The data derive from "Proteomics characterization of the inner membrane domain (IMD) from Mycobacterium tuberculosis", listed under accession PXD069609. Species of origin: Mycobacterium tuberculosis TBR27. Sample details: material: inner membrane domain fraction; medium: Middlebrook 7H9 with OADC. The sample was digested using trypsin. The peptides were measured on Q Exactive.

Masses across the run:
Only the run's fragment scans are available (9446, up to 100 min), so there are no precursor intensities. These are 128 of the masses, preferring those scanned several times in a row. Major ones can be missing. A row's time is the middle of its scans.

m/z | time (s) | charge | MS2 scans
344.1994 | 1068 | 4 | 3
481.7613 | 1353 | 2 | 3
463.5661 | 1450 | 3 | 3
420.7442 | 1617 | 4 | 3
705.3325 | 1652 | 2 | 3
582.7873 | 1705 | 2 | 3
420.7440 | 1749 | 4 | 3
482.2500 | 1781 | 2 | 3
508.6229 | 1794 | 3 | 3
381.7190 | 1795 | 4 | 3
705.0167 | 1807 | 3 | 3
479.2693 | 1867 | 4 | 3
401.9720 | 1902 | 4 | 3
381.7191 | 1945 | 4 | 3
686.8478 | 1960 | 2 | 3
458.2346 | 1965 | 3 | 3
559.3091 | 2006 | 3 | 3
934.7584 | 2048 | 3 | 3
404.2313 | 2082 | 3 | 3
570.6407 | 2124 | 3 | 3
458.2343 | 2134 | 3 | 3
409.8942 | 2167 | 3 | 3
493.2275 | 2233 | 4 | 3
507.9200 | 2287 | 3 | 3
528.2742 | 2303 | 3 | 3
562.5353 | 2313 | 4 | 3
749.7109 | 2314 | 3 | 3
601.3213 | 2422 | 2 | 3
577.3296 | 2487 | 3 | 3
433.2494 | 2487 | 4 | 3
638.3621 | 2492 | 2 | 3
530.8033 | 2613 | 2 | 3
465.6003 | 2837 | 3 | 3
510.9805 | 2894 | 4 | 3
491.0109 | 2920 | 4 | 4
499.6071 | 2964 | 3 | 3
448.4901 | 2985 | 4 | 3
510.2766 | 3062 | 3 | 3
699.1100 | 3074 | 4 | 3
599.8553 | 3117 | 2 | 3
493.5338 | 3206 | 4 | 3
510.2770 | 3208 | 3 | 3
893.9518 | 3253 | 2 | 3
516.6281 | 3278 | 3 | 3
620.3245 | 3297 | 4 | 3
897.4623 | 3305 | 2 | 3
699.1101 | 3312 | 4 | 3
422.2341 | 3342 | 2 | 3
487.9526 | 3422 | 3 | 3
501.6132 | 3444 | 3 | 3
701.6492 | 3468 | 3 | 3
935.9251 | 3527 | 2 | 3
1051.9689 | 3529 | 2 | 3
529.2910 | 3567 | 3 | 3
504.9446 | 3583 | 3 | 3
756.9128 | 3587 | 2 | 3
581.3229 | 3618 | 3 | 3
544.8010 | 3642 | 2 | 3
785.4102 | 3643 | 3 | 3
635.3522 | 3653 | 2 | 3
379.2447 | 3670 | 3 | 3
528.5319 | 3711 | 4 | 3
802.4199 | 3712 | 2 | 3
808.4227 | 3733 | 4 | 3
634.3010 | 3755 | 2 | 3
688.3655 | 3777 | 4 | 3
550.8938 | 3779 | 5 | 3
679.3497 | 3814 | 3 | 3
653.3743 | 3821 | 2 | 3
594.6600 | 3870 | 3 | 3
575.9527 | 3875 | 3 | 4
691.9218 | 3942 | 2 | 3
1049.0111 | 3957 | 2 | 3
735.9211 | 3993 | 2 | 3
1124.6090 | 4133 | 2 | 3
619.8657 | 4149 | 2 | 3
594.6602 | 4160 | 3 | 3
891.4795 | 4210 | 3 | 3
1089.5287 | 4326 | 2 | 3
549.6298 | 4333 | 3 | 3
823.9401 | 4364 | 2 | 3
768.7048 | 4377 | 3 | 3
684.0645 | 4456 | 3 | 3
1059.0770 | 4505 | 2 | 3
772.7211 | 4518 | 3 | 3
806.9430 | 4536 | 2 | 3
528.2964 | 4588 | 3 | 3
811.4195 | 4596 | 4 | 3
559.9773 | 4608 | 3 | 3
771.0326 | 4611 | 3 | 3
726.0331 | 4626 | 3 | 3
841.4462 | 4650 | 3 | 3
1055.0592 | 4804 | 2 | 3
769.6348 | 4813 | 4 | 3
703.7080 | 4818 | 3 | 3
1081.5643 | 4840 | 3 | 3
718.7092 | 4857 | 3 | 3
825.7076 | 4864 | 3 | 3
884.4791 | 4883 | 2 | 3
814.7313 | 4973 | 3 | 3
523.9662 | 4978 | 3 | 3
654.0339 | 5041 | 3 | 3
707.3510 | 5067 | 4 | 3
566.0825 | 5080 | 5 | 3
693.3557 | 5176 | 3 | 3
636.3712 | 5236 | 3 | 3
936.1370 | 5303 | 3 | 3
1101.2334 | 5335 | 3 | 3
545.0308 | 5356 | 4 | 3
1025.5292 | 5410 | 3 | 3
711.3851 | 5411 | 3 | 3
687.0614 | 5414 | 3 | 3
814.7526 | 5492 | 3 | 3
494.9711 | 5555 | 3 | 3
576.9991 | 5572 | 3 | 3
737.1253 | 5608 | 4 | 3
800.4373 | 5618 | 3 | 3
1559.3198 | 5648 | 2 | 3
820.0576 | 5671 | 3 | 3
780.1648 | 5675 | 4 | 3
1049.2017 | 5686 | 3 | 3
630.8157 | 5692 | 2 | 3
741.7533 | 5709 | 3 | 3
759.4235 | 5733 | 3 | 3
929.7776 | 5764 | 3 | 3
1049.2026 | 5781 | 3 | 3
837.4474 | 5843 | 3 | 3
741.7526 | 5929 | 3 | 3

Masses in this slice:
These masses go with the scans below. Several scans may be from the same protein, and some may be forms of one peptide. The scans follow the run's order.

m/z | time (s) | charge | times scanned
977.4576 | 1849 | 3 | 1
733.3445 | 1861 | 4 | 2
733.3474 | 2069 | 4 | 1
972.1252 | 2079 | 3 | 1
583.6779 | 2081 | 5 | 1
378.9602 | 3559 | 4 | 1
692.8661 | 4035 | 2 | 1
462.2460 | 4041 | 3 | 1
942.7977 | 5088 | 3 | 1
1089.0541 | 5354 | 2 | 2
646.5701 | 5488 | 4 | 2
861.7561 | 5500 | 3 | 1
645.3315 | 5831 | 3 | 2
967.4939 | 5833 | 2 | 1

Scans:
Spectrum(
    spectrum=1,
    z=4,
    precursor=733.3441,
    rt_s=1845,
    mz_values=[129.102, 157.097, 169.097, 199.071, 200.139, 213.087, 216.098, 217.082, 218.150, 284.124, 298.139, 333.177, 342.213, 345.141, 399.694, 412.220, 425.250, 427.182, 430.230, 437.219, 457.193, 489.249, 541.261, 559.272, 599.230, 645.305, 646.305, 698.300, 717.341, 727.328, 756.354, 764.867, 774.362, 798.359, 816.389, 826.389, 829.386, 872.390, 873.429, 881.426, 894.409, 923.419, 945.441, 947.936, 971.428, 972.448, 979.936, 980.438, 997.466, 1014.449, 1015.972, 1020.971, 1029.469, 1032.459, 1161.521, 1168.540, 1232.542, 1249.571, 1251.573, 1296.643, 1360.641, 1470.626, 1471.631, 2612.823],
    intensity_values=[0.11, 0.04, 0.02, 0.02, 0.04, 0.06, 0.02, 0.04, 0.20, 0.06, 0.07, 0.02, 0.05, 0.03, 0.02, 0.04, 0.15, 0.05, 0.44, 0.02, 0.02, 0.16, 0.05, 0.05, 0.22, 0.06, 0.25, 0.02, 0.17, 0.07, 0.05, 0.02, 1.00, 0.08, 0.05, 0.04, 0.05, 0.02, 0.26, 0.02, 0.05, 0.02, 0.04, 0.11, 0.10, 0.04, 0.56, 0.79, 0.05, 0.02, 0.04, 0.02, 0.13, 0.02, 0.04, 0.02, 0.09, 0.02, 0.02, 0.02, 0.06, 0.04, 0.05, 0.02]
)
Rank 1: KAAAM[Oxidation]PTEESEAKPAEEGDVVGASEPDAK 0.99
Fragment assignments: 774.362 [y8] | 980.438 [b19^2 M+1] | 979.936 [b19^2] | 430.230 [y4] | 873.429 [y9] | 646.305 [y6] | 599.230 [internal-PAEEGD] | 218.150 [y2] | 717.341 [y7] | 489.249 [b5] | 425.250 [b5-CH4SO] | 1029.469 [b20^2] | 129.102 [y1-H2O] | 971.428 [b19-NH3^2] | 1232.542 [b12] | 298.139 [internal-PAE] | 213.087 [internal-PD] | 284.124 [internal-PDA] | 1360.641 [b13] | 342.213 [b4] | 816.389 [b8] | 541.261 [y5-H2O] | 559.272 [y5] | 427.182 [internal-PAEE] | 756.354 [y8-H2O] | 829.386 [b16^2] | 200.139 [b2] | 157.097 [internal-VG] | 945.441 [b9] | 412.220 [y4-H2O] | 217.082 [internal-ES] | 345.141 [internal-GASE] | 1168.540 [b12-CH4SO] | 1014.449 [b10-H2O] | 437.219 [y9^2] | 169.097 [internal-PA] | 881.426 [b9-CH4SO] | 333.177 [y3] | 457.193 [internal-PTEE] | 1296.643 [b13-CH4SO] | 216.098 [internal-GAS] | 399.694 [b8-H2O^2] | 199.071 [internal-ES-H2O] | 764.867 [b15^2] | 1032.459 [b10]

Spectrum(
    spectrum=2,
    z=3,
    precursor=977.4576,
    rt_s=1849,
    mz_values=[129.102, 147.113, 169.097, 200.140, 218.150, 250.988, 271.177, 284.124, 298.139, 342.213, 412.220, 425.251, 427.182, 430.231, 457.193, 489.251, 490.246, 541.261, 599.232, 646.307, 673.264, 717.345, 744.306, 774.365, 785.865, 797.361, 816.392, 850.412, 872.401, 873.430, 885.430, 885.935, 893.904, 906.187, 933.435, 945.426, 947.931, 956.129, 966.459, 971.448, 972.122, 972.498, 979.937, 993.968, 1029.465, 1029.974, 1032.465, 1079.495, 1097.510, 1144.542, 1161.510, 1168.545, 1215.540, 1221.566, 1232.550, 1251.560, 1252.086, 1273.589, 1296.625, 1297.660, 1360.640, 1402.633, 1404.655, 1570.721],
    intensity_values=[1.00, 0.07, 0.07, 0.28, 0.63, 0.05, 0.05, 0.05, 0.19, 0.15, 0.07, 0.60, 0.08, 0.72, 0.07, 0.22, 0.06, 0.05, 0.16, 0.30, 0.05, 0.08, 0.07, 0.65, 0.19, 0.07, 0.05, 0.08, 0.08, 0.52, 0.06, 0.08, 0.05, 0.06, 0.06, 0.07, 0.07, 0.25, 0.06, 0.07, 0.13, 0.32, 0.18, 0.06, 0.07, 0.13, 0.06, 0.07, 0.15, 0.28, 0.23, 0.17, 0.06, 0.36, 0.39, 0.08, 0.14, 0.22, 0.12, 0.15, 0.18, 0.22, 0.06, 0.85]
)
The same neutral mass as scan 1, at another charge and at about the same time. Recurring here: that scan's b19^2, b20^2, y2, y4, y6, y7, y8 and y9.
Rank 1: KAAAM[Oxidation]PTEESEAKPAEEGDVVGASEPDAK 0.99
Fragment assignments: 129.102 [y1-H2O] | 1570.721 [y16] | 430.231 [y4] | 774.365 [y8] | 218.150 [y2] | 425.251 [b5-CH4SO] | 873.430 [y9] | 1232.550 [b12] | 1221.566 [y24^2] | 972.498 [y10] | 646.307 [y6] | 200.140 [b2] | 1144.542 [y12] | 956.129 [parent-CH4SO^3] | 1161.510 [b11] | 1273.589 [y13] | 1402.633 [y14] | 489.251 [b5] | 785.865 [y16^2] | 298.139 [internal-PAE] | 979.937 [b19^2] | 1360.640 [b13] | 1168.545 [b12-CH4SO] | 599.232 [internal-PAEEGD] | 342.213 [b4] | 1097.510 [b11-CH4SO] | 1029.974 [b20^2 M+1] | 717.345 [y7] | 427.182 [internal-PAEE] | 885.935 [y18^2 M+1] | 1029.465 [b20^2] | 945.426 [b9] | 169.097 [internal-PA] | 412.220 [y4-H2O] | 971.448 [parent-H2O^3] | 457.193 [internal-PTEE] | 147.113 [y1] | 1032.465 [b10] | 885.430 [y18^2] | 673.264 [internal-PTEESE] | 816.392 [b8] | 893.904 [b17^2] | 271.177 [b3] | 541.261 [y5-H2O] | 284.124 [internal-PDA]

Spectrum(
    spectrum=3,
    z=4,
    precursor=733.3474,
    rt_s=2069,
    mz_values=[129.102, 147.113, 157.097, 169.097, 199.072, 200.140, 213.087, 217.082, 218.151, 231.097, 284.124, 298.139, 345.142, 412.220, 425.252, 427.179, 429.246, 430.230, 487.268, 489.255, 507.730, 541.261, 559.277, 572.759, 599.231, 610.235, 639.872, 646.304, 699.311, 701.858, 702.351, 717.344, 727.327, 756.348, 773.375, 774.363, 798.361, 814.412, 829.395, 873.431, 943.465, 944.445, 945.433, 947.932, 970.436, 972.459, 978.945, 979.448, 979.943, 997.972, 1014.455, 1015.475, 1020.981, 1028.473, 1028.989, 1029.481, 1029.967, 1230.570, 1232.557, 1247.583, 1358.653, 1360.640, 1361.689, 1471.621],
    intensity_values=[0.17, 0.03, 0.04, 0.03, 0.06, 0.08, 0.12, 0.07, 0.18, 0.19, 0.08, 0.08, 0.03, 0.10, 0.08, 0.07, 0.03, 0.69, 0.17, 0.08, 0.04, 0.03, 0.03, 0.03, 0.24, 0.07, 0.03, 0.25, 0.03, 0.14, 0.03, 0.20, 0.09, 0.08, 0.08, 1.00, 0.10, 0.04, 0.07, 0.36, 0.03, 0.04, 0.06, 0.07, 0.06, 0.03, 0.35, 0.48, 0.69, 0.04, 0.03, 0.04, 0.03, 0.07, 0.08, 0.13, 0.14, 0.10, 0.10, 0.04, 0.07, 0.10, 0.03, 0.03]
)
Same neutral mass as scan 2, at another charge, but 4 min later. The peaks in common include scan 2's b20^2, y1, y2, y4, y6, y7, y8 and y9.
Rank 1: KAAAM[Oxidation]PTEESEAKPAEEGDVVGASEPDAK 0.99
Fragment assignments: 774.363 [y8] | 979.943 [b19^2] | 430.230 [y4] | 873.431 [y9] | 646.304 [y6] | 599.231 [internal-PAEEGD] | 717.344 [y7] | 231.097 [internal-TE] | 218.151 [y2] | 129.102 [y1-H2O] | 1029.967 [b20^2 M+1] | 1029.481 [b20^2] | 213.087 [internal-PD] | 1232.557 [b12] | 1360.640 [b13] | 412.220 [y4-H2O] | 756.348 [y8-H2O] | 489.255 [b5] | 284.124 [internal-PDA] | 298.139 [internal-PAE] | 200.140 [b2] | 425.252 [b5-CH4SO] | 427.179 [internal-PAEE] | 829.395 [b16^2] | 217.082 [internal-ES] | 199.072 [internal-ES-H2O] | 945.433 [b9] | 507.730 [b10-H2O^2] | 1015.475 [b10-H2O M+1] | 157.097 [internal-VG] | 541.261 [y5-H2O] | 1014.455 [b10-H2O] | 147.113 [y1] | 169.097 [internal-PA] | 345.142 [internal-GASE] | 559.277 [y5]

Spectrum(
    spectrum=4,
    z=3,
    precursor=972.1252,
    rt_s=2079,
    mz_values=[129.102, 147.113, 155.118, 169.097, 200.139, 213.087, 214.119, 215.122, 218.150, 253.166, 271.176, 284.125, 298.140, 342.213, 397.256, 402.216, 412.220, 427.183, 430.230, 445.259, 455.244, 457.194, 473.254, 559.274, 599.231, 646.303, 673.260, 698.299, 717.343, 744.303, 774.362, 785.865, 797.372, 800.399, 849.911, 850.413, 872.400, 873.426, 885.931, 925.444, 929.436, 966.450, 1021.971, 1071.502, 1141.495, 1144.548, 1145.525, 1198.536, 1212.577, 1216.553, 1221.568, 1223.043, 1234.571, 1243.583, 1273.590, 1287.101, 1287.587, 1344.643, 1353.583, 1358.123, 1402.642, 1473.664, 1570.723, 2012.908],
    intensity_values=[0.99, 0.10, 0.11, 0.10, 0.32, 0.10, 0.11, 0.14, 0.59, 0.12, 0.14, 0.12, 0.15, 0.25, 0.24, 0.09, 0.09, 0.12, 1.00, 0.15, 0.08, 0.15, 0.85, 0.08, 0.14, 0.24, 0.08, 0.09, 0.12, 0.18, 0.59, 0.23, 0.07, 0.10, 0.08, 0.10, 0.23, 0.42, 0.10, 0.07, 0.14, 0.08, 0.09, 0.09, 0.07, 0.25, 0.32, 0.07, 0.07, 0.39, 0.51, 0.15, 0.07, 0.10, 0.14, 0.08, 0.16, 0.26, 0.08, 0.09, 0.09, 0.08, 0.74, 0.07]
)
Relative to scan 1, the neutral mass is about 15.99 Da lighter. Recurring here: that scan's b4, y2, y4, y5, y6, y7, y8 and y9. Shifted by that mass: scan 1's b5 to 473.254, b8 to 800.399, b9 to 929.436, b12 to 1216.553, b13 to 1344.643.
Rank 1: KAAAMPTEESEAKPAEEGDVVGASEPDAK 0.99
Fragment assignments: 430.230 [y4] | 129.102 [y1-H2O] | 473.254 [b5] | 1570.723 [y16] | 218.150 [y2] | 774.362 [y8] | 1221.568 [y24^2] | 873.426 [y9] | 1216.553 [b12] | 1145.525 [b11] | 200.139 [b2] | 1344.643 [b13] | 1144.548 [y12] | 342.213 [b4] | 646.303 [y6] | 785.865 [y16^2] | 457.194 [internal-PTEE] | 445.259 [a5] | 298.140 [internal-PAE] | 271.176 [b3] | 929.436 [b9] | 599.231 [internal-PAEEGD] | 1273.590 [y13] | 284.125 [internal-PDA] | 427.183 [internal-PAEE] | 717.343 [y7] | 253.166 [b3-H2O] | 214.119 [internal-AAA] | 213.087 [internal-PD] | 147.113 [y1] | 169.097 [internal-PA] | 850.413 [y17^2 M+1] | 800.399 [b8] | 412.220 [y4-H2O] | 1402.642 [y14] | 1358.123 [y27^2] | 673.260 [internal-PTEESE] | 966.450 [parent-NH3^3] | 1473.664 [y15] | 559.274 [y5] | 455.244 [b5-H2O] | 849.911 [y17^2] | 1234.571 [b25-NH3^2] | 1198.536 [b12-H2O]

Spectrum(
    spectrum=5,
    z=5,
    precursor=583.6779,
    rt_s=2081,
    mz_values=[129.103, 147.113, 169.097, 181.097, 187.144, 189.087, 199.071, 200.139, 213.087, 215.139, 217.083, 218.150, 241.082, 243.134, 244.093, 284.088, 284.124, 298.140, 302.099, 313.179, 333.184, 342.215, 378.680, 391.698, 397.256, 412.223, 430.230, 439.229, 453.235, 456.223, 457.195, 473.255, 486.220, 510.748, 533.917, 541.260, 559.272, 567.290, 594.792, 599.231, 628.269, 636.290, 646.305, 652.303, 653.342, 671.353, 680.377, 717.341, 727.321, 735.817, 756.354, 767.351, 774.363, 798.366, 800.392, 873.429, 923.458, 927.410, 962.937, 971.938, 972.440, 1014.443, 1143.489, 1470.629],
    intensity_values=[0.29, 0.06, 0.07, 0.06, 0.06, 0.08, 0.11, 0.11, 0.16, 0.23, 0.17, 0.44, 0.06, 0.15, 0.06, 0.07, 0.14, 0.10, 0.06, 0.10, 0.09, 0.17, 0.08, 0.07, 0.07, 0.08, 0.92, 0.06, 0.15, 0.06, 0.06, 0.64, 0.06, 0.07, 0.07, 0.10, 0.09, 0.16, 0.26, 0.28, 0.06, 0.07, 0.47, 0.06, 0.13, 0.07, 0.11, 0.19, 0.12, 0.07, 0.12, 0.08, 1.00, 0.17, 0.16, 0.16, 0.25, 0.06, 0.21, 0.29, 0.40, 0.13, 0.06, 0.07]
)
Same neutral mass as scan 4, in a different charge state and at about the same time. Shared peaks include scan 4's y1, y2, y4, y5, y6, y7, y8 and y9.
Rank 1: KAAAMPTEESEAKPAEEGDVVGASEPDAK 0.99
Fragment assignments: 774.363 [y8] | 430.230 [y4] | 473.255 [b5] | 646.305 [y6] | 218.150 [y2] | 972.440 [b19^2 M+1] | 129.103 [y1-H2O] | 971.938 [b19^2] | 599.231 [internal-PAEEGD] | 962.937 [b19-H2O^2] | 717.341 [y7] | 217.083 [internal-ES] | 342.215 [b4] | 873.429 [y9] | 800.392 [b8] | 213.087 [internal-PD] | 284.124 [internal-PDA] | 653.342 [b7-H2O] | 756.354 [y8-H2O] | 199.071 [internal-ES-H2O] | 200.139 [b2] | 298.140 [internal-PAE] | 541.260 [y5-H2O] | 559.272 [y5] | 189.087 [internal-ES-CO] | 412.223 [y4-H2O] | 378.680 [y8-H2O^2] | 391.698 [b8-H2O^2] | 169.097 [internal-PA] | 284.088 [internal-EGD-H2O] | 671.353 [b7] | 147.113 [y1] | 302.099 [internal-EGD] | 457.195 [internal-PTEE]

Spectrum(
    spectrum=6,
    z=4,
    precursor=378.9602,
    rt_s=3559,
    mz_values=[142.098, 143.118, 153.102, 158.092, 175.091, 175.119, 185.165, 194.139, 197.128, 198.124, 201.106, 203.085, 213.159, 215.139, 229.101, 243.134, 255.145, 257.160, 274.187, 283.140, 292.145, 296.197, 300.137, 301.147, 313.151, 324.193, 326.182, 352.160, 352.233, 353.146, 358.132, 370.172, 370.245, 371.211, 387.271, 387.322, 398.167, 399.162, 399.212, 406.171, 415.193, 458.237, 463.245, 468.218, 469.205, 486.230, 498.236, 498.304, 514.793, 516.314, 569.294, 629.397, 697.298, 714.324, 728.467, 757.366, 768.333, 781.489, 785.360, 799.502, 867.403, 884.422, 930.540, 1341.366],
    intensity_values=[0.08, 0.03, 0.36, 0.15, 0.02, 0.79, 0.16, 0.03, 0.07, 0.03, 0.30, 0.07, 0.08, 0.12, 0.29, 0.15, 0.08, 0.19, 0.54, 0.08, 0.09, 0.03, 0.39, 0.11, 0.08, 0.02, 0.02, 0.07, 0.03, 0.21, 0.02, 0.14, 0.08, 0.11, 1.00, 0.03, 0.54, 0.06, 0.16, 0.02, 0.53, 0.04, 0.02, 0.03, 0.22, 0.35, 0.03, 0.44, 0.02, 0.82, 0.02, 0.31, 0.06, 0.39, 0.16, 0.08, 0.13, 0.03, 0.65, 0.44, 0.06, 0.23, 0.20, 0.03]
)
Rank 1: KGDNAPMAVIELVR 0.99
Fragment assignments: 387.271 [y3] | 516.314 [y4] | 175.119 [y1] | 785.360 [b8] | 398.167 [b4-NH3] | 274.187 [y2] | 415.193 [b4] | 498.304 [y4-H2O] | 799.502 [y7] | 300.137 [internal-APM] | 714.324 [b7] | 486.230 [b5] | 629.397 [y5] | 201.106 [internal-PM-CO] | 229.101 [internal-PM] | 884.422 [b9] | 469.205 [b5-NH3] | 930.540 [y8] | 257.160 [y2-NH3] | 728.467 [y6] | 399.212 [internal-PMAV] | 185.165 [internal-VI-CO] | 243.134 [internal-IE] | 158.092 [y1-NH3] | 768.333 [b8-NH3] | 215.139 [internal-IE-CO] | 301.147 [b3] | 292.145 [b6^2] | 370.245 [y3-NH3] | 213.159 [internal-VI] | 757.366 [a8] | 283.140 [b3-H2O] | 203.085 [internal-MA] | 867.403 [b9-NH3] | 697.298 [b7-NH3] | 458.237 [a5] | 468.218 [b5-H2O] | 781.489 [y7-H2O] | 194.139 [y3^2] | 175.091 [internal-MA-CO] | 358.132 [internal-GDNA]

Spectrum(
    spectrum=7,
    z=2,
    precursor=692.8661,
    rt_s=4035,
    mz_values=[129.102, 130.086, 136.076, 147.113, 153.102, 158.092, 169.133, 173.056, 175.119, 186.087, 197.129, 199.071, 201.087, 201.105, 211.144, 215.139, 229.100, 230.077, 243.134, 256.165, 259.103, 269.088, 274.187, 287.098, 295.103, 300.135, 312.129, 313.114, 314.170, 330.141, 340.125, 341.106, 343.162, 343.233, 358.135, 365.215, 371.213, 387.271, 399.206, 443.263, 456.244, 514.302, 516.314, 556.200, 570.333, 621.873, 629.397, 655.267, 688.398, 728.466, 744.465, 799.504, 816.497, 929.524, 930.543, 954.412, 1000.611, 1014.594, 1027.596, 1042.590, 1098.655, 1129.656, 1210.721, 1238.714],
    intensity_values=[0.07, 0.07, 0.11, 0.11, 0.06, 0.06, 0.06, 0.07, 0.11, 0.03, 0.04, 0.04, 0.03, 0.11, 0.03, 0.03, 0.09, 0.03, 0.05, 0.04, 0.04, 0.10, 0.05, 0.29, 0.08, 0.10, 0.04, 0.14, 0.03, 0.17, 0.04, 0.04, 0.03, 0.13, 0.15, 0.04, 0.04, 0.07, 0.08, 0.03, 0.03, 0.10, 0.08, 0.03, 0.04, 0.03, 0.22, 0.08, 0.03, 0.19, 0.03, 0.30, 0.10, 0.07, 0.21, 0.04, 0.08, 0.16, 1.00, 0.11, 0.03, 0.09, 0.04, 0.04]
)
Relative to scan 6, this peptide measures about 128.09 Da lighter. Shared peaks include scan 6's y1, y2, y3, y4, y5, y6, y7 and y8. Shifted by that mass: scan 6's b3 to 173.056 (b2 here), b4 to 287.098 (b3 here), b5 to 358.135 (b4 here).
Rank 1: GDNAPMAVIELVR 0.99
Fragment assignments: 1027.596 [y9] | 799.504 [y7] | 287.098 [b3] | 629.397 [y5] | 930.543 [y8] | 728.466 [y6] | 330.141 [a4] | 358.135 [b4] | 201.105 [internal-PM-CO] | 175.119 [y1] | 269.088 [b3-H2O] | 514.302 [y9^2] | 300.135 [internal-APM] | 229.100 [internal-PM] | 516.314 [y4] | 399.206 [internal-PMAV] | 173.056 [b2] | 387.271 [y3] | 158.092 [y1-NH3] | 243.134 [internal-IE] | 274.187 [y2] | 259.103 [a3] | 340.125 [b4-H2O] | 341.106 [b4-NH3] | 186.087 [internal-NA] | 230.077 [internal-DN] | 215.139 [internal-IE-CO]

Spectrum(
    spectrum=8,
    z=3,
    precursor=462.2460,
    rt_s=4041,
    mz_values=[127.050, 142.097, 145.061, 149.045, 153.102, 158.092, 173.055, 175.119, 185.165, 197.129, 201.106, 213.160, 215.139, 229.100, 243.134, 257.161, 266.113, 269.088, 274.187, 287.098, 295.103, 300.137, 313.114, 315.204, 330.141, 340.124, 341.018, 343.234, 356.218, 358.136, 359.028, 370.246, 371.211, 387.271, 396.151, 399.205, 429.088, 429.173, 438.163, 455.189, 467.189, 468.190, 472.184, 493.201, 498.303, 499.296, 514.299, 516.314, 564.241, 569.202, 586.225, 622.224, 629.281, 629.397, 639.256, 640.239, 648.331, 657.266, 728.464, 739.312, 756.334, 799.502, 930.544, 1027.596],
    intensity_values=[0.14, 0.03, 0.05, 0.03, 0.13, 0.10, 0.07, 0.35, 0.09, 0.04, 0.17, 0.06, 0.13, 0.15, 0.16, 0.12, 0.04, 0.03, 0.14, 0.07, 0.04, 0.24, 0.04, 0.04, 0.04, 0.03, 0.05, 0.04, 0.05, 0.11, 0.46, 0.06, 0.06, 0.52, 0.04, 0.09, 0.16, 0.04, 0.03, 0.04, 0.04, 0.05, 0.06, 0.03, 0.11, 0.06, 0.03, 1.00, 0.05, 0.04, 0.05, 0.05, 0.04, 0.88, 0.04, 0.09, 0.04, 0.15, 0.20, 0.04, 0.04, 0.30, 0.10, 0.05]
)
The same neutral mass as scan 7, at another charge and at about the same time. Shared peaks include that scan's y3, y4, y5, y6, y7, y8, y9 and y9^2.
Rank 1: GDNAPMAVIELVR 0.99
Fragment assignments: 516.314 [y4] | 629.397 [y5] | 387.271 [y3] | 175.119 [y1] | 799.502 [y7] | 300.137 [internal-APM] | 728.464 [y6] | 201.106 [internal-PM-CO] | 243.134 [internal-IE] | 657.266 [b7] | 229.100 [internal-PM] | 274.187 [y2] | 215.139 [internal-IE-CO] | 257.161 [y2-NH3] | 358.136 [b4] | 498.303 [y4-H2O] | 930.544 [y8] | 158.092 [y1-NH3] | 185.165 [internal-VI-CO] | 640.239 [b7-NH3] | 399.205 [internal-PMAV] | 287.098 [b3] | 173.055 [b2] | 370.246 [y3-NH3] | 213.160 [internal-VI] | 586.225 [b6] | 1027.596 [y9] | 356.218 [internal-IEL] | 145.061 [a2] | 330.141 [a4] | 739.312 [b8-NH3] | 569.202 [b6-NH3] | 315.204 [y5^2] | 756.334 [b8] | 455.189 [b5] | 639.256 [b7-H2O] | 438.163 [b5-NH3] | 340.124 [b4-H2O] | 269.088 [b3-H2O] | 514.299 [y9^2]

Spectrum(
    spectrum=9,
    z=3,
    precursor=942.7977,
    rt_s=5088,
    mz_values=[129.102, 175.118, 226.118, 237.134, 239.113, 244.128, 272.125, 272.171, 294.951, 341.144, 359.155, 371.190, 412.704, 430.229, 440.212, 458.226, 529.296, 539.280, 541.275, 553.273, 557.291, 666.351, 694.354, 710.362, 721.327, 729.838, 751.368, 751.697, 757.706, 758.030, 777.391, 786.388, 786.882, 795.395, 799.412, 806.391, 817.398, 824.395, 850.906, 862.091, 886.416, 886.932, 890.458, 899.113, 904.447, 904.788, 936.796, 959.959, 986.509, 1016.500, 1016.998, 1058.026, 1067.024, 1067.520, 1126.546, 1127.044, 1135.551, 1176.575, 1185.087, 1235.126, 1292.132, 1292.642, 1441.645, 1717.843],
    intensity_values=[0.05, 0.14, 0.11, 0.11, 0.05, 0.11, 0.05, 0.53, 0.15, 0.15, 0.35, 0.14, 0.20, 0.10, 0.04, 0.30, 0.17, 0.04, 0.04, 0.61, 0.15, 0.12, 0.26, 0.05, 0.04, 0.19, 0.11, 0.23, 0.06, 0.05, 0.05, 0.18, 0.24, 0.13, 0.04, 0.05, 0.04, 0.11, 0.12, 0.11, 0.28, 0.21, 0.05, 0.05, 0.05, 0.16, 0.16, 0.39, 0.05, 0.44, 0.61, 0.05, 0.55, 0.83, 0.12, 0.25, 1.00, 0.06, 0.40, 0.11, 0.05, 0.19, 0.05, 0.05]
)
Rank 1: DKDVVHTLFAEIGPFFADRDGGYTR 0.99
Fragment assignments: 1135.551 [y20^2] | 1067.520 [y19^2 M+1] | 1016.998 [y18^2 M+1] | 553.273 [y5] | 1067.024 [y19^2] | 1016.500 [y18^2] | 1185.087 [y21^2] | 959.959 [y17^2] | 359.155 [b3] | 458.226 [b4] | 886.416 [y16^2] | 694.354 [b6] | 1127.044 [y20-NH3^2] | 786.882 [y14^2 M+1] | 886.932 [y16^2 M+1] | 412.704 [y7^2] | 729.838 [y13^2] | 786.388 [y14^2] | 529.296 [a5] | 936.796 [parent-H2O^3] | 904.788 [y24^3 M+1] | 557.291 [b5] | 341.144 [b3-H2O] | 175.118 [y1] | 371.190 [internal-AEIG] | 795.395 [b7] | 850.906 [y15^2] | 666.351 [a6] | 244.128 [b2] | 237.134 [internal-VH] | 226.118 [b2-H2O] | 824.395 [y7] | 430.229 [a4] | 1176.575 [y21-NH3^2] | 904.447 [y24^3] | 806.391 [y7-H2O] | 777.391 [b7-H2O] | 239.113 [internal-HT] | 1441.645 [y13-NH3] | 890.458 [b8-H2O] | 1058.026 [y19-H2O^2] | 1292.132 [y23^2] | 440.212 [b4-H2O] | 539.280 [b5-H2O] | 721.327 [y13-NH3^2]

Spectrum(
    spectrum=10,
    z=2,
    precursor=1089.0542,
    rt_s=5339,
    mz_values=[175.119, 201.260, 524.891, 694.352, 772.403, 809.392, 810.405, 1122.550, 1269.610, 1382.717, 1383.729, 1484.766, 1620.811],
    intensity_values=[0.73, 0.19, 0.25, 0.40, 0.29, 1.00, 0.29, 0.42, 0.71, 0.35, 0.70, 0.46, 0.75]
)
Rank 1: DKDVVHTLFAEIGPFFADR 0.90
Fragment assignments: 809.392 [y7] | 1620.811 [y14] | 175.119 [y1] | 1269.610 [y11] | 1122.550 [y10] | 694.352 [b6] | 1382.717 [y12] | 810.405 [y7 M+1]

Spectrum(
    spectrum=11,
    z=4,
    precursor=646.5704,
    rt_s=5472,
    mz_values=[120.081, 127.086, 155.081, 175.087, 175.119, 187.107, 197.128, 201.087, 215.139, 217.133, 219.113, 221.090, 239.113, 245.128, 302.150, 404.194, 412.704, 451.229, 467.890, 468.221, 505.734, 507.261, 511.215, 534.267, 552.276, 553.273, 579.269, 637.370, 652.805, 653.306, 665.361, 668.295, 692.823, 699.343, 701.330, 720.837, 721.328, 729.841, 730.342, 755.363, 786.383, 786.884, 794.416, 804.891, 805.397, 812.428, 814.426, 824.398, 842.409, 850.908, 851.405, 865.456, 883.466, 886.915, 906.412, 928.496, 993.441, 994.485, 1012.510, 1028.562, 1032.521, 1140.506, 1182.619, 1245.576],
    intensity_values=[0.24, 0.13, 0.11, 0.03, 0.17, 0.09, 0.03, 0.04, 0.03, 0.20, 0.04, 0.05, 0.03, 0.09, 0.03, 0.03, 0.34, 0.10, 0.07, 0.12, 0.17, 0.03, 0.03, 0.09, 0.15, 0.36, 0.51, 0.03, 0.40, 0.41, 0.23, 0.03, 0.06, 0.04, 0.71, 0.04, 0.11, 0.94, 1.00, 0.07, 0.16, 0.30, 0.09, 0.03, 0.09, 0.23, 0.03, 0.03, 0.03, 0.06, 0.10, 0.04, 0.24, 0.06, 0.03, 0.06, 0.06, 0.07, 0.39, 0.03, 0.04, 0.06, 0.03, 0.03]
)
Against scan 9, this peptide measures about 243.12 Da lighter. The peaks in common include scan 9's y1, y5, y7, y7^2, y13^2, y14^2 and y15^2. Moved by the same mass: scan 9's b6 to 451.229 (b4 here), b7 to 552.276 (b5 here).
Rank 1: DVVHTLFAEIGPFFADRDGGYTR 0.99
Fragment assignments: 730.342 [y13^2 M+1] | 729.841 [y13^2] | 701.330 [y12^2] | 579.269 [y10^2] | 653.306 [y11^2 M+1] | 652.805 [y11^2] | 1012.510 [b9] | 553.273 [y5] | 412.704 [y7^2] | 786.884 [y14^2 M+1] | 883.466 [b8] | 120.081 [imm(F)] | 665.361 [b6] | 812.428 [b7] | 217.133 [internal-PF-CO] | 505.734 [y9^2] | 175.119 [y1] | 786.383 [y14^2] | 552.276 [b5] | 127.086 [internal-GP-CO] | 468.221 [y12^3 M+1] | 155.081 [internal-GP] | 721.328 [y13-NH3^2] | 851.405 [y15^2 M+1] | 451.229 [b4] | 534.267 [b5-H2O] | 794.416 [b7-H2O] | 245.128 [internal-PF] | 187.107 [a2] | 467.890 [y12^3] | 692.823 [y12-NH3^2] | 850.908 [y15^2] | 1140.506 [y10-NH3] | 993.441 [y9-NH3] | 221.090 [internal-GY] | 219.113 [internal-FA] | 720.837 [y13-H2O^2] | 201.087 [internal-AE] | 865.456 [b8-H2O] | 824.398 [y7] | 215.139 [internal-TL] | 1182.619 [b11] | 637.370 [a6] | 668.295 [y6] | 239.113 [internal-HT] | 404.194 [y7-NH3^2] | 197.128 [internal-TL-H2O] | 302.150 [internal-GPF]

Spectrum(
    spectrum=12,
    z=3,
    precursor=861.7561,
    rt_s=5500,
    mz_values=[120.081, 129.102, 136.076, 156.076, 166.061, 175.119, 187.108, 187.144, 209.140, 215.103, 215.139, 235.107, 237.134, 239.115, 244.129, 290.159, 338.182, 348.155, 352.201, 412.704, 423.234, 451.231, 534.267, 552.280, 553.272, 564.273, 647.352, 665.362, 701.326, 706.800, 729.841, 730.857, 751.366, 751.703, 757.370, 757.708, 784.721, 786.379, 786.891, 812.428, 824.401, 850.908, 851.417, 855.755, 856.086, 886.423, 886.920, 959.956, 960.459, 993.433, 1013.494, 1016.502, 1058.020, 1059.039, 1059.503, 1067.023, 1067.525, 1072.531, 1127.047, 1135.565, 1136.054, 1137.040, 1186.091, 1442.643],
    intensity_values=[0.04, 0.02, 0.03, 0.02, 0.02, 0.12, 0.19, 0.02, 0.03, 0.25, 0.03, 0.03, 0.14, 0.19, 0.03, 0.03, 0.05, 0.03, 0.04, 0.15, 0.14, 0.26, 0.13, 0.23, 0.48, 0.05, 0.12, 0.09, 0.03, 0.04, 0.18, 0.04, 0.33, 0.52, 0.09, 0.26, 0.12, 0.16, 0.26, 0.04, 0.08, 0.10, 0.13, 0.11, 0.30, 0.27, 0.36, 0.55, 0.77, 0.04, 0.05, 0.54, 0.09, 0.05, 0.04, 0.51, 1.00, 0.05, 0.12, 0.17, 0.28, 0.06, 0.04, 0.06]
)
Same neutral mass as scan 11, in a different charge state and at about the same time. Recurring here: scan 11's y1, y5, y7, y7^2, y12^2, y13^2, y14^2 and y15^2.
Rank 1: DVVHTLFAEIGPFFADRDGGYTR 0.99
Fragment assignments: 1067.525 [y19^2 M+1] | 960.459 [y17^2 M+1] | 959.956 [y17^2] | 1016.502 [y18^2] | 1067.023 [y19^2] | 553.272 [y5] | 886.920 [y16^2 M+1] | 856.086 [parent-NH3^3] | 1136.054 [y20^2 M+1] | 886.423 [y16^2] | 451.231 [b4] | 786.891 [y14^2 M+1] | 215.103 [b2] | 552.280 [b5] | 239.115 [internal-HT] | 187.108 [a2] | 729.841 [y13^2] | 1135.565 [y20^2] | 786.379 [y14^2] | 412.704 [y7^2] | 237.134 [internal-VH] | 423.234 [a4] | 534.267 [b5-H2O] | 851.417 [y15^2 M+1] | 647.352 [b6-H2O] | 1127.047 [y20-NH3^2] | 175.119 [y1] | 855.755 [parent-H2O^3] | 850.908 [y15^2] | 1058.020 [y19-H2O^2] | 665.362 [b6] | 757.370 [y20^3] | 824.401 [y7] | 338.182 [internal-VHT] | 352.201 [internal-HTL] | 993.433 [y9-NH3] | 120.081 [imm(F)] | 812.428 [b7] | 701.326 [y12^2] | 209.140 [internal-VH-CO] | 136.076 [imm(Y)] | 348.155 [internal-FAE] | 215.139 [internal-TL] | 187.144 [internal-TL-CO]

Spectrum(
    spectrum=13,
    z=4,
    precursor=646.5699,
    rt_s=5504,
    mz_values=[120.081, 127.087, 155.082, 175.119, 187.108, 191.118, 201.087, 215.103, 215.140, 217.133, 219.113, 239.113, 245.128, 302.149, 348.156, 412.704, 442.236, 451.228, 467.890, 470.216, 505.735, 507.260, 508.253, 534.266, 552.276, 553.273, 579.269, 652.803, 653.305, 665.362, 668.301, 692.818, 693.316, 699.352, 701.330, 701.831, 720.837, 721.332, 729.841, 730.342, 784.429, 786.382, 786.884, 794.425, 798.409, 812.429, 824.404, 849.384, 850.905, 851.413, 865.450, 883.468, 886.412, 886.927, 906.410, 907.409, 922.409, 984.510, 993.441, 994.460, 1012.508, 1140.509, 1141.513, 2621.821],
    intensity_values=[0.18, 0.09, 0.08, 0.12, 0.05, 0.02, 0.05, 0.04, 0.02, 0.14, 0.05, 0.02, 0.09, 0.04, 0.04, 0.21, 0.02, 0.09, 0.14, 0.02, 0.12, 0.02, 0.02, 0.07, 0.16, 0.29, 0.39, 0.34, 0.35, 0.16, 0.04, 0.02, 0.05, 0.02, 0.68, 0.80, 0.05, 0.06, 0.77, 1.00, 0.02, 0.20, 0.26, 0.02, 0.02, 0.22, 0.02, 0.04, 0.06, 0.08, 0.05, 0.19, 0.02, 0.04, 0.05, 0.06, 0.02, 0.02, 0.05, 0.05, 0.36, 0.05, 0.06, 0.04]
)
Same precursor as scan 11. The peaks in common include scan 11's y9^2, y10^2, y11^2, y12^2, y12^3, y13^2, y14^2 and y15^2.
Rank 1: DVVHTLFAEIGPFFADRDGGYTR 0.99
Fragment assignments: 730.342 [y13^2 M+1] | 701.831 [y12^2 M+1] | 729.841 [y13^2] | 701.330 [y12^2] | 579.269 [y10^2] | 1012.508 [b9] | 653.305 [y11^2 M+1] | 652.803 [y11^2] | 553.273 [y5] | 786.884 [y14^2 M+1] | 812.429 [b7] | 412.704 [y7^2] | 786.382 [y14^2] | 883.468 [b8] | 120.081 [imm(F)] | 665.362 [b6] | 552.276 [b5] | 467.890 [y12^3] | 217.133 [internal-PF-CO] | 505.735 [y9^2] | 175.119 [y1] | 451.228 [b4] | 127.087 [internal-GP-CO] | 245.128 [internal-PF] | 155.082 [internal-GP] | 851.413 [y15^2 M+1] | 534.266 [b5-H2O] | 721.332 [y13-NH3^2] | 850.905 [y15^2] | 1141.513 [y10-NH3 M+1] | 201.087 [internal-AE] | 187.108 [a2] | 1140.509 [y10-NH3] | 865.450 [b8-H2O] | 720.837 [y13-H2O^2] | 994.460 [y9-NH3 M+1] | 993.441 [y9-NH3] | 219.113 [internal-FA] | 302.149 [internal-GPF] | 348.156 [internal-FAE] | 215.103 [b2] | 668.301 [y6] | 692.818 [y12-NH3^2] | 215.140 [internal-TL] | 239.113 [internal-HT] | 470.216 [y8^2] | 794.425 [b7-H2O] | 984.510 [a9] | 784.429 [a7] | 824.404 [y7] | 442.236 [b8^2] | 191.118 [internal-FA-CO]

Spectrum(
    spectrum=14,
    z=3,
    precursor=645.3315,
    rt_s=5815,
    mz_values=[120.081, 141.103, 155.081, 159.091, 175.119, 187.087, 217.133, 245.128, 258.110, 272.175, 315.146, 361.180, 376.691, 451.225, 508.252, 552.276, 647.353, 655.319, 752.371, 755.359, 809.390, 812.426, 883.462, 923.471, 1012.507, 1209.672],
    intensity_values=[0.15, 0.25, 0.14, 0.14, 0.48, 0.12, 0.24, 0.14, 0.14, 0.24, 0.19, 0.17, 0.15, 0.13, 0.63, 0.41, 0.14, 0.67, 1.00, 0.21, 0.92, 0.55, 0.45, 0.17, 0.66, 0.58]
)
Against scan 10, the neutral mass is about 243.12 Da lighter. Recurring here: that scan's y1 and y7. Shifted by that mass: scan 10's b6 to 451.225 (b4 here).
Rank 1: DVVHTLFAEIGPFFADR 0.99
Fragment assignments: 752.371 [y6] | 809.390 [y7] | 655.319 [y5] | 1012.507 [b9] | 508.252 [y4] | 812.426 [b7] | 175.119 [y1] | 883.462 [b8] | 552.276 [b5] | 217.133 [internal-PF-CO] | 361.180 [y3] | 376.691 [y6^2] | 120.081 [imm(F)] | 647.353 [b6-H2O] | 245.128 [internal-PF] | 155.081 [internal-GP] | 451.225 [b4]

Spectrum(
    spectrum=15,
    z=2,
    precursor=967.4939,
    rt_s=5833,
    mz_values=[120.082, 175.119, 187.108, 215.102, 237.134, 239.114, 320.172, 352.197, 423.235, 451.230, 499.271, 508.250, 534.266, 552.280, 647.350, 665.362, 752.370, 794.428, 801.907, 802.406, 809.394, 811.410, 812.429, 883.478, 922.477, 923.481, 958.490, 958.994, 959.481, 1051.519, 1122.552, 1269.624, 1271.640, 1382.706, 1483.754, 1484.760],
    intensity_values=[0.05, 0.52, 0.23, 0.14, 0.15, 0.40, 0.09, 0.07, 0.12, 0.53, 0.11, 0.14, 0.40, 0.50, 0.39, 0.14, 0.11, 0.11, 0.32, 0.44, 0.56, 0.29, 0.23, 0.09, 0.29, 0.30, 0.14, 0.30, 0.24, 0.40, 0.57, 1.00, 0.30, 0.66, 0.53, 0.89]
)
Same neutral mass as scan 14, at another charge and at about the same time. Recurring here: scan 14's b4, b5, b7, y1, y4, y6 and y7.
Rank 1: DVVHTLFAEIGPFFADR 0.99
Fragment assignments: 1269.624 [y11] | 1484.760 [y13 M+1] | 1382.706 [y12] | 1122.552 [y10] | 809.394 [y7] | 1483.754 [y13] | 451.230 [b4] | 175.119 [y1] | 552.280 [b5] | 802.406 [y14-H2O^2 M+1] | 239.114 [internal-HT] | 534.266 [b5-H2O] | 1051.519 [y9] | 647.350 [b6-H2O] | 801.907 [y14-H2O^2] | 958.994 [parent-H2O^2 M+1] | 923.481 [y8 M+1] | 922.477 [y8] | 959.481 [parent-H2O^2 M+2] | 812.429 [b7] | 187.108 [a2] | 237.134 [internal-VH] | 215.102 [b2] | 958.490 [parent-H2O^2] | 508.250 [y4] | 665.362 [b6] | 423.235 [a4] | 752.370 [y6] | 499.271 [internal-HTLF] | 352.197 [internal-HTL] | 120.082 [imm(F)]

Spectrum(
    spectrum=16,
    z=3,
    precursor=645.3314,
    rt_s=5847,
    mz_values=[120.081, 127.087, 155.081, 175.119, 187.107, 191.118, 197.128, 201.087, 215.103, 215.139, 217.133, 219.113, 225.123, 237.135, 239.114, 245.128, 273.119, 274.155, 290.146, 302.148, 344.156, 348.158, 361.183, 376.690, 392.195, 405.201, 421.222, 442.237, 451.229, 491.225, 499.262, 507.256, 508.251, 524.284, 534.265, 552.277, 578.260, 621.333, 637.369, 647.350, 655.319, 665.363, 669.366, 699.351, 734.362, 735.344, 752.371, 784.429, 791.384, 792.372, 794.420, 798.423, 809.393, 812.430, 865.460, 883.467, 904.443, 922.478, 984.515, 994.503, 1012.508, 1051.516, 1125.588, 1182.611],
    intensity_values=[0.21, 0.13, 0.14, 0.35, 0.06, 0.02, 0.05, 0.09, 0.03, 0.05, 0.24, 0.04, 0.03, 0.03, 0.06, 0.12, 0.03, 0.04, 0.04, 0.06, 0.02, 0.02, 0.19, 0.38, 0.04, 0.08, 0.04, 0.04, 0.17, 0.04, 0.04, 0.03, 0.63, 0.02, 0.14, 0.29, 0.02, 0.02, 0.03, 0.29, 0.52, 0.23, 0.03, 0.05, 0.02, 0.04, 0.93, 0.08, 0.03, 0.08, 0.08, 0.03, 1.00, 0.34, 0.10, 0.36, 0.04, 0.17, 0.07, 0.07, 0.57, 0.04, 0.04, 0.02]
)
The same precursor as scan 14. Recurring here: scan 14's b9, y1, y3, y4, y5, y6, y6^2 and y7.
Rank 1: DVVHTLFAEIGPFFADR 0.99
Fragment assignments: 809.393 [y7] | 752.371 [y6] | 508.251 [y4] | 1012.508 [b9] | 655.319 [y5] | 376.690 [y6^2] | 883.467 [b8] | 175.119 [y1] | 812.430 [b7] | 552.277 [b5] | 647.350 [b6-H2O] | 217.133 [internal-PF-CO] | 665.363 [b6] | 120.081 [imm(F)] | 361.183 [y3] | 922.478 [y8] | 451.229 [b4] | 155.081 [internal-GP] | 534.265 [b5-H2O] | 127.087 [internal-GP-CO] | 245.128 [internal-PF] | 865.460 [b8-H2O] | 201.087 [internal-AE] | 405.201 [y7^2] | 794.420 [b7-H2O] | 792.372 [y7-NH3] | 784.429 [a7] | 994.503 [b9-H2O] | 984.515 [a9] | 302.148 [internal-GPF] | 239.114 [internal-HT] | 187.107 [a2] | 197.128 [internal-TL-H2O] | 215.139 [internal-TL] | 735.344 [y6-NH3] | 290.146 [y2] | 1125.588 [b10] | 499.262 [internal-HTLF] | 491.225 [y4-NH3] | 442.237 [b8^2] | 392.195 [internal-PFF] | 219.113 [internal-FA] | 1051.516 [y9] | 273.119 [y2-NH3] | 637.369 [a6] | 791.384 [y7-H2O] | 215.103 [b2] | 237.135 [internal-VH] | 348.158 [internal-FAE] | 1182.611 [b11] | 578.260 [internal-PFFAD] | 344.156 [y3-NH3] | 734.362 [y6-H2O] | 191.118 [internal-FA-CO] | 524.284 [a5]

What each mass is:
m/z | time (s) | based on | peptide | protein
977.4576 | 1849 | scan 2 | KAAAM[Oxidation]PTEESEAKPAEEGDVVGASEPDAK | rplQ
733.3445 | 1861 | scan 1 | KAAAM[Oxidation]PTEESEAKPAEEGDVVGASEPDAK | rplQ
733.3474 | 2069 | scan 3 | KAAAM[Oxidation]PTEESEAKPAEEGDVVGASEPDAK | rplQ
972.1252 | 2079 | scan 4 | KAAAMPTEESEAKPAEEGDVVGASEPDAK | rplQ
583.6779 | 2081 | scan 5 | KAAAMPTEESEAKPAEEGDVVGASEPDAK | rplQ
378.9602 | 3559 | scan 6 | KGDNAPMAVIELVR | rplQ
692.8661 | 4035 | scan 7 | GDNAPMAVIELVR | rplQ
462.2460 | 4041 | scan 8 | GDNAPMAVIELVR | rplQ
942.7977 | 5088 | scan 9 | DKDVVHTLFAEIGPFFADRDGGYTR | rplQ
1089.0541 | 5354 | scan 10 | DKDVVHTLFAEIGPFFADR | rplQ
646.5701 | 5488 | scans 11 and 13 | DVVHTLFAEIGPFFADRDGGYTR | rplQ
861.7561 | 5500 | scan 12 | DVVHTLFAEIGPFFADRDGGYTR | rplQ
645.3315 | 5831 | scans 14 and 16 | DVVHTLFAEIGPFFADR | rplQ
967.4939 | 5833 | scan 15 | DVVHTLFAEIGPFFADR | rplQ

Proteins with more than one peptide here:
- Scans 1, 2, 3, 4, 5, 6, 7, 8, 9, 10, 11, 12, 13, 14, 15 and 16: 7 peptides of Large ribosomal subunit protein bL17 (rplQ, P9WHD3). These scans cover residues 72-96, 104-117 and 140-168 of its 180 residues.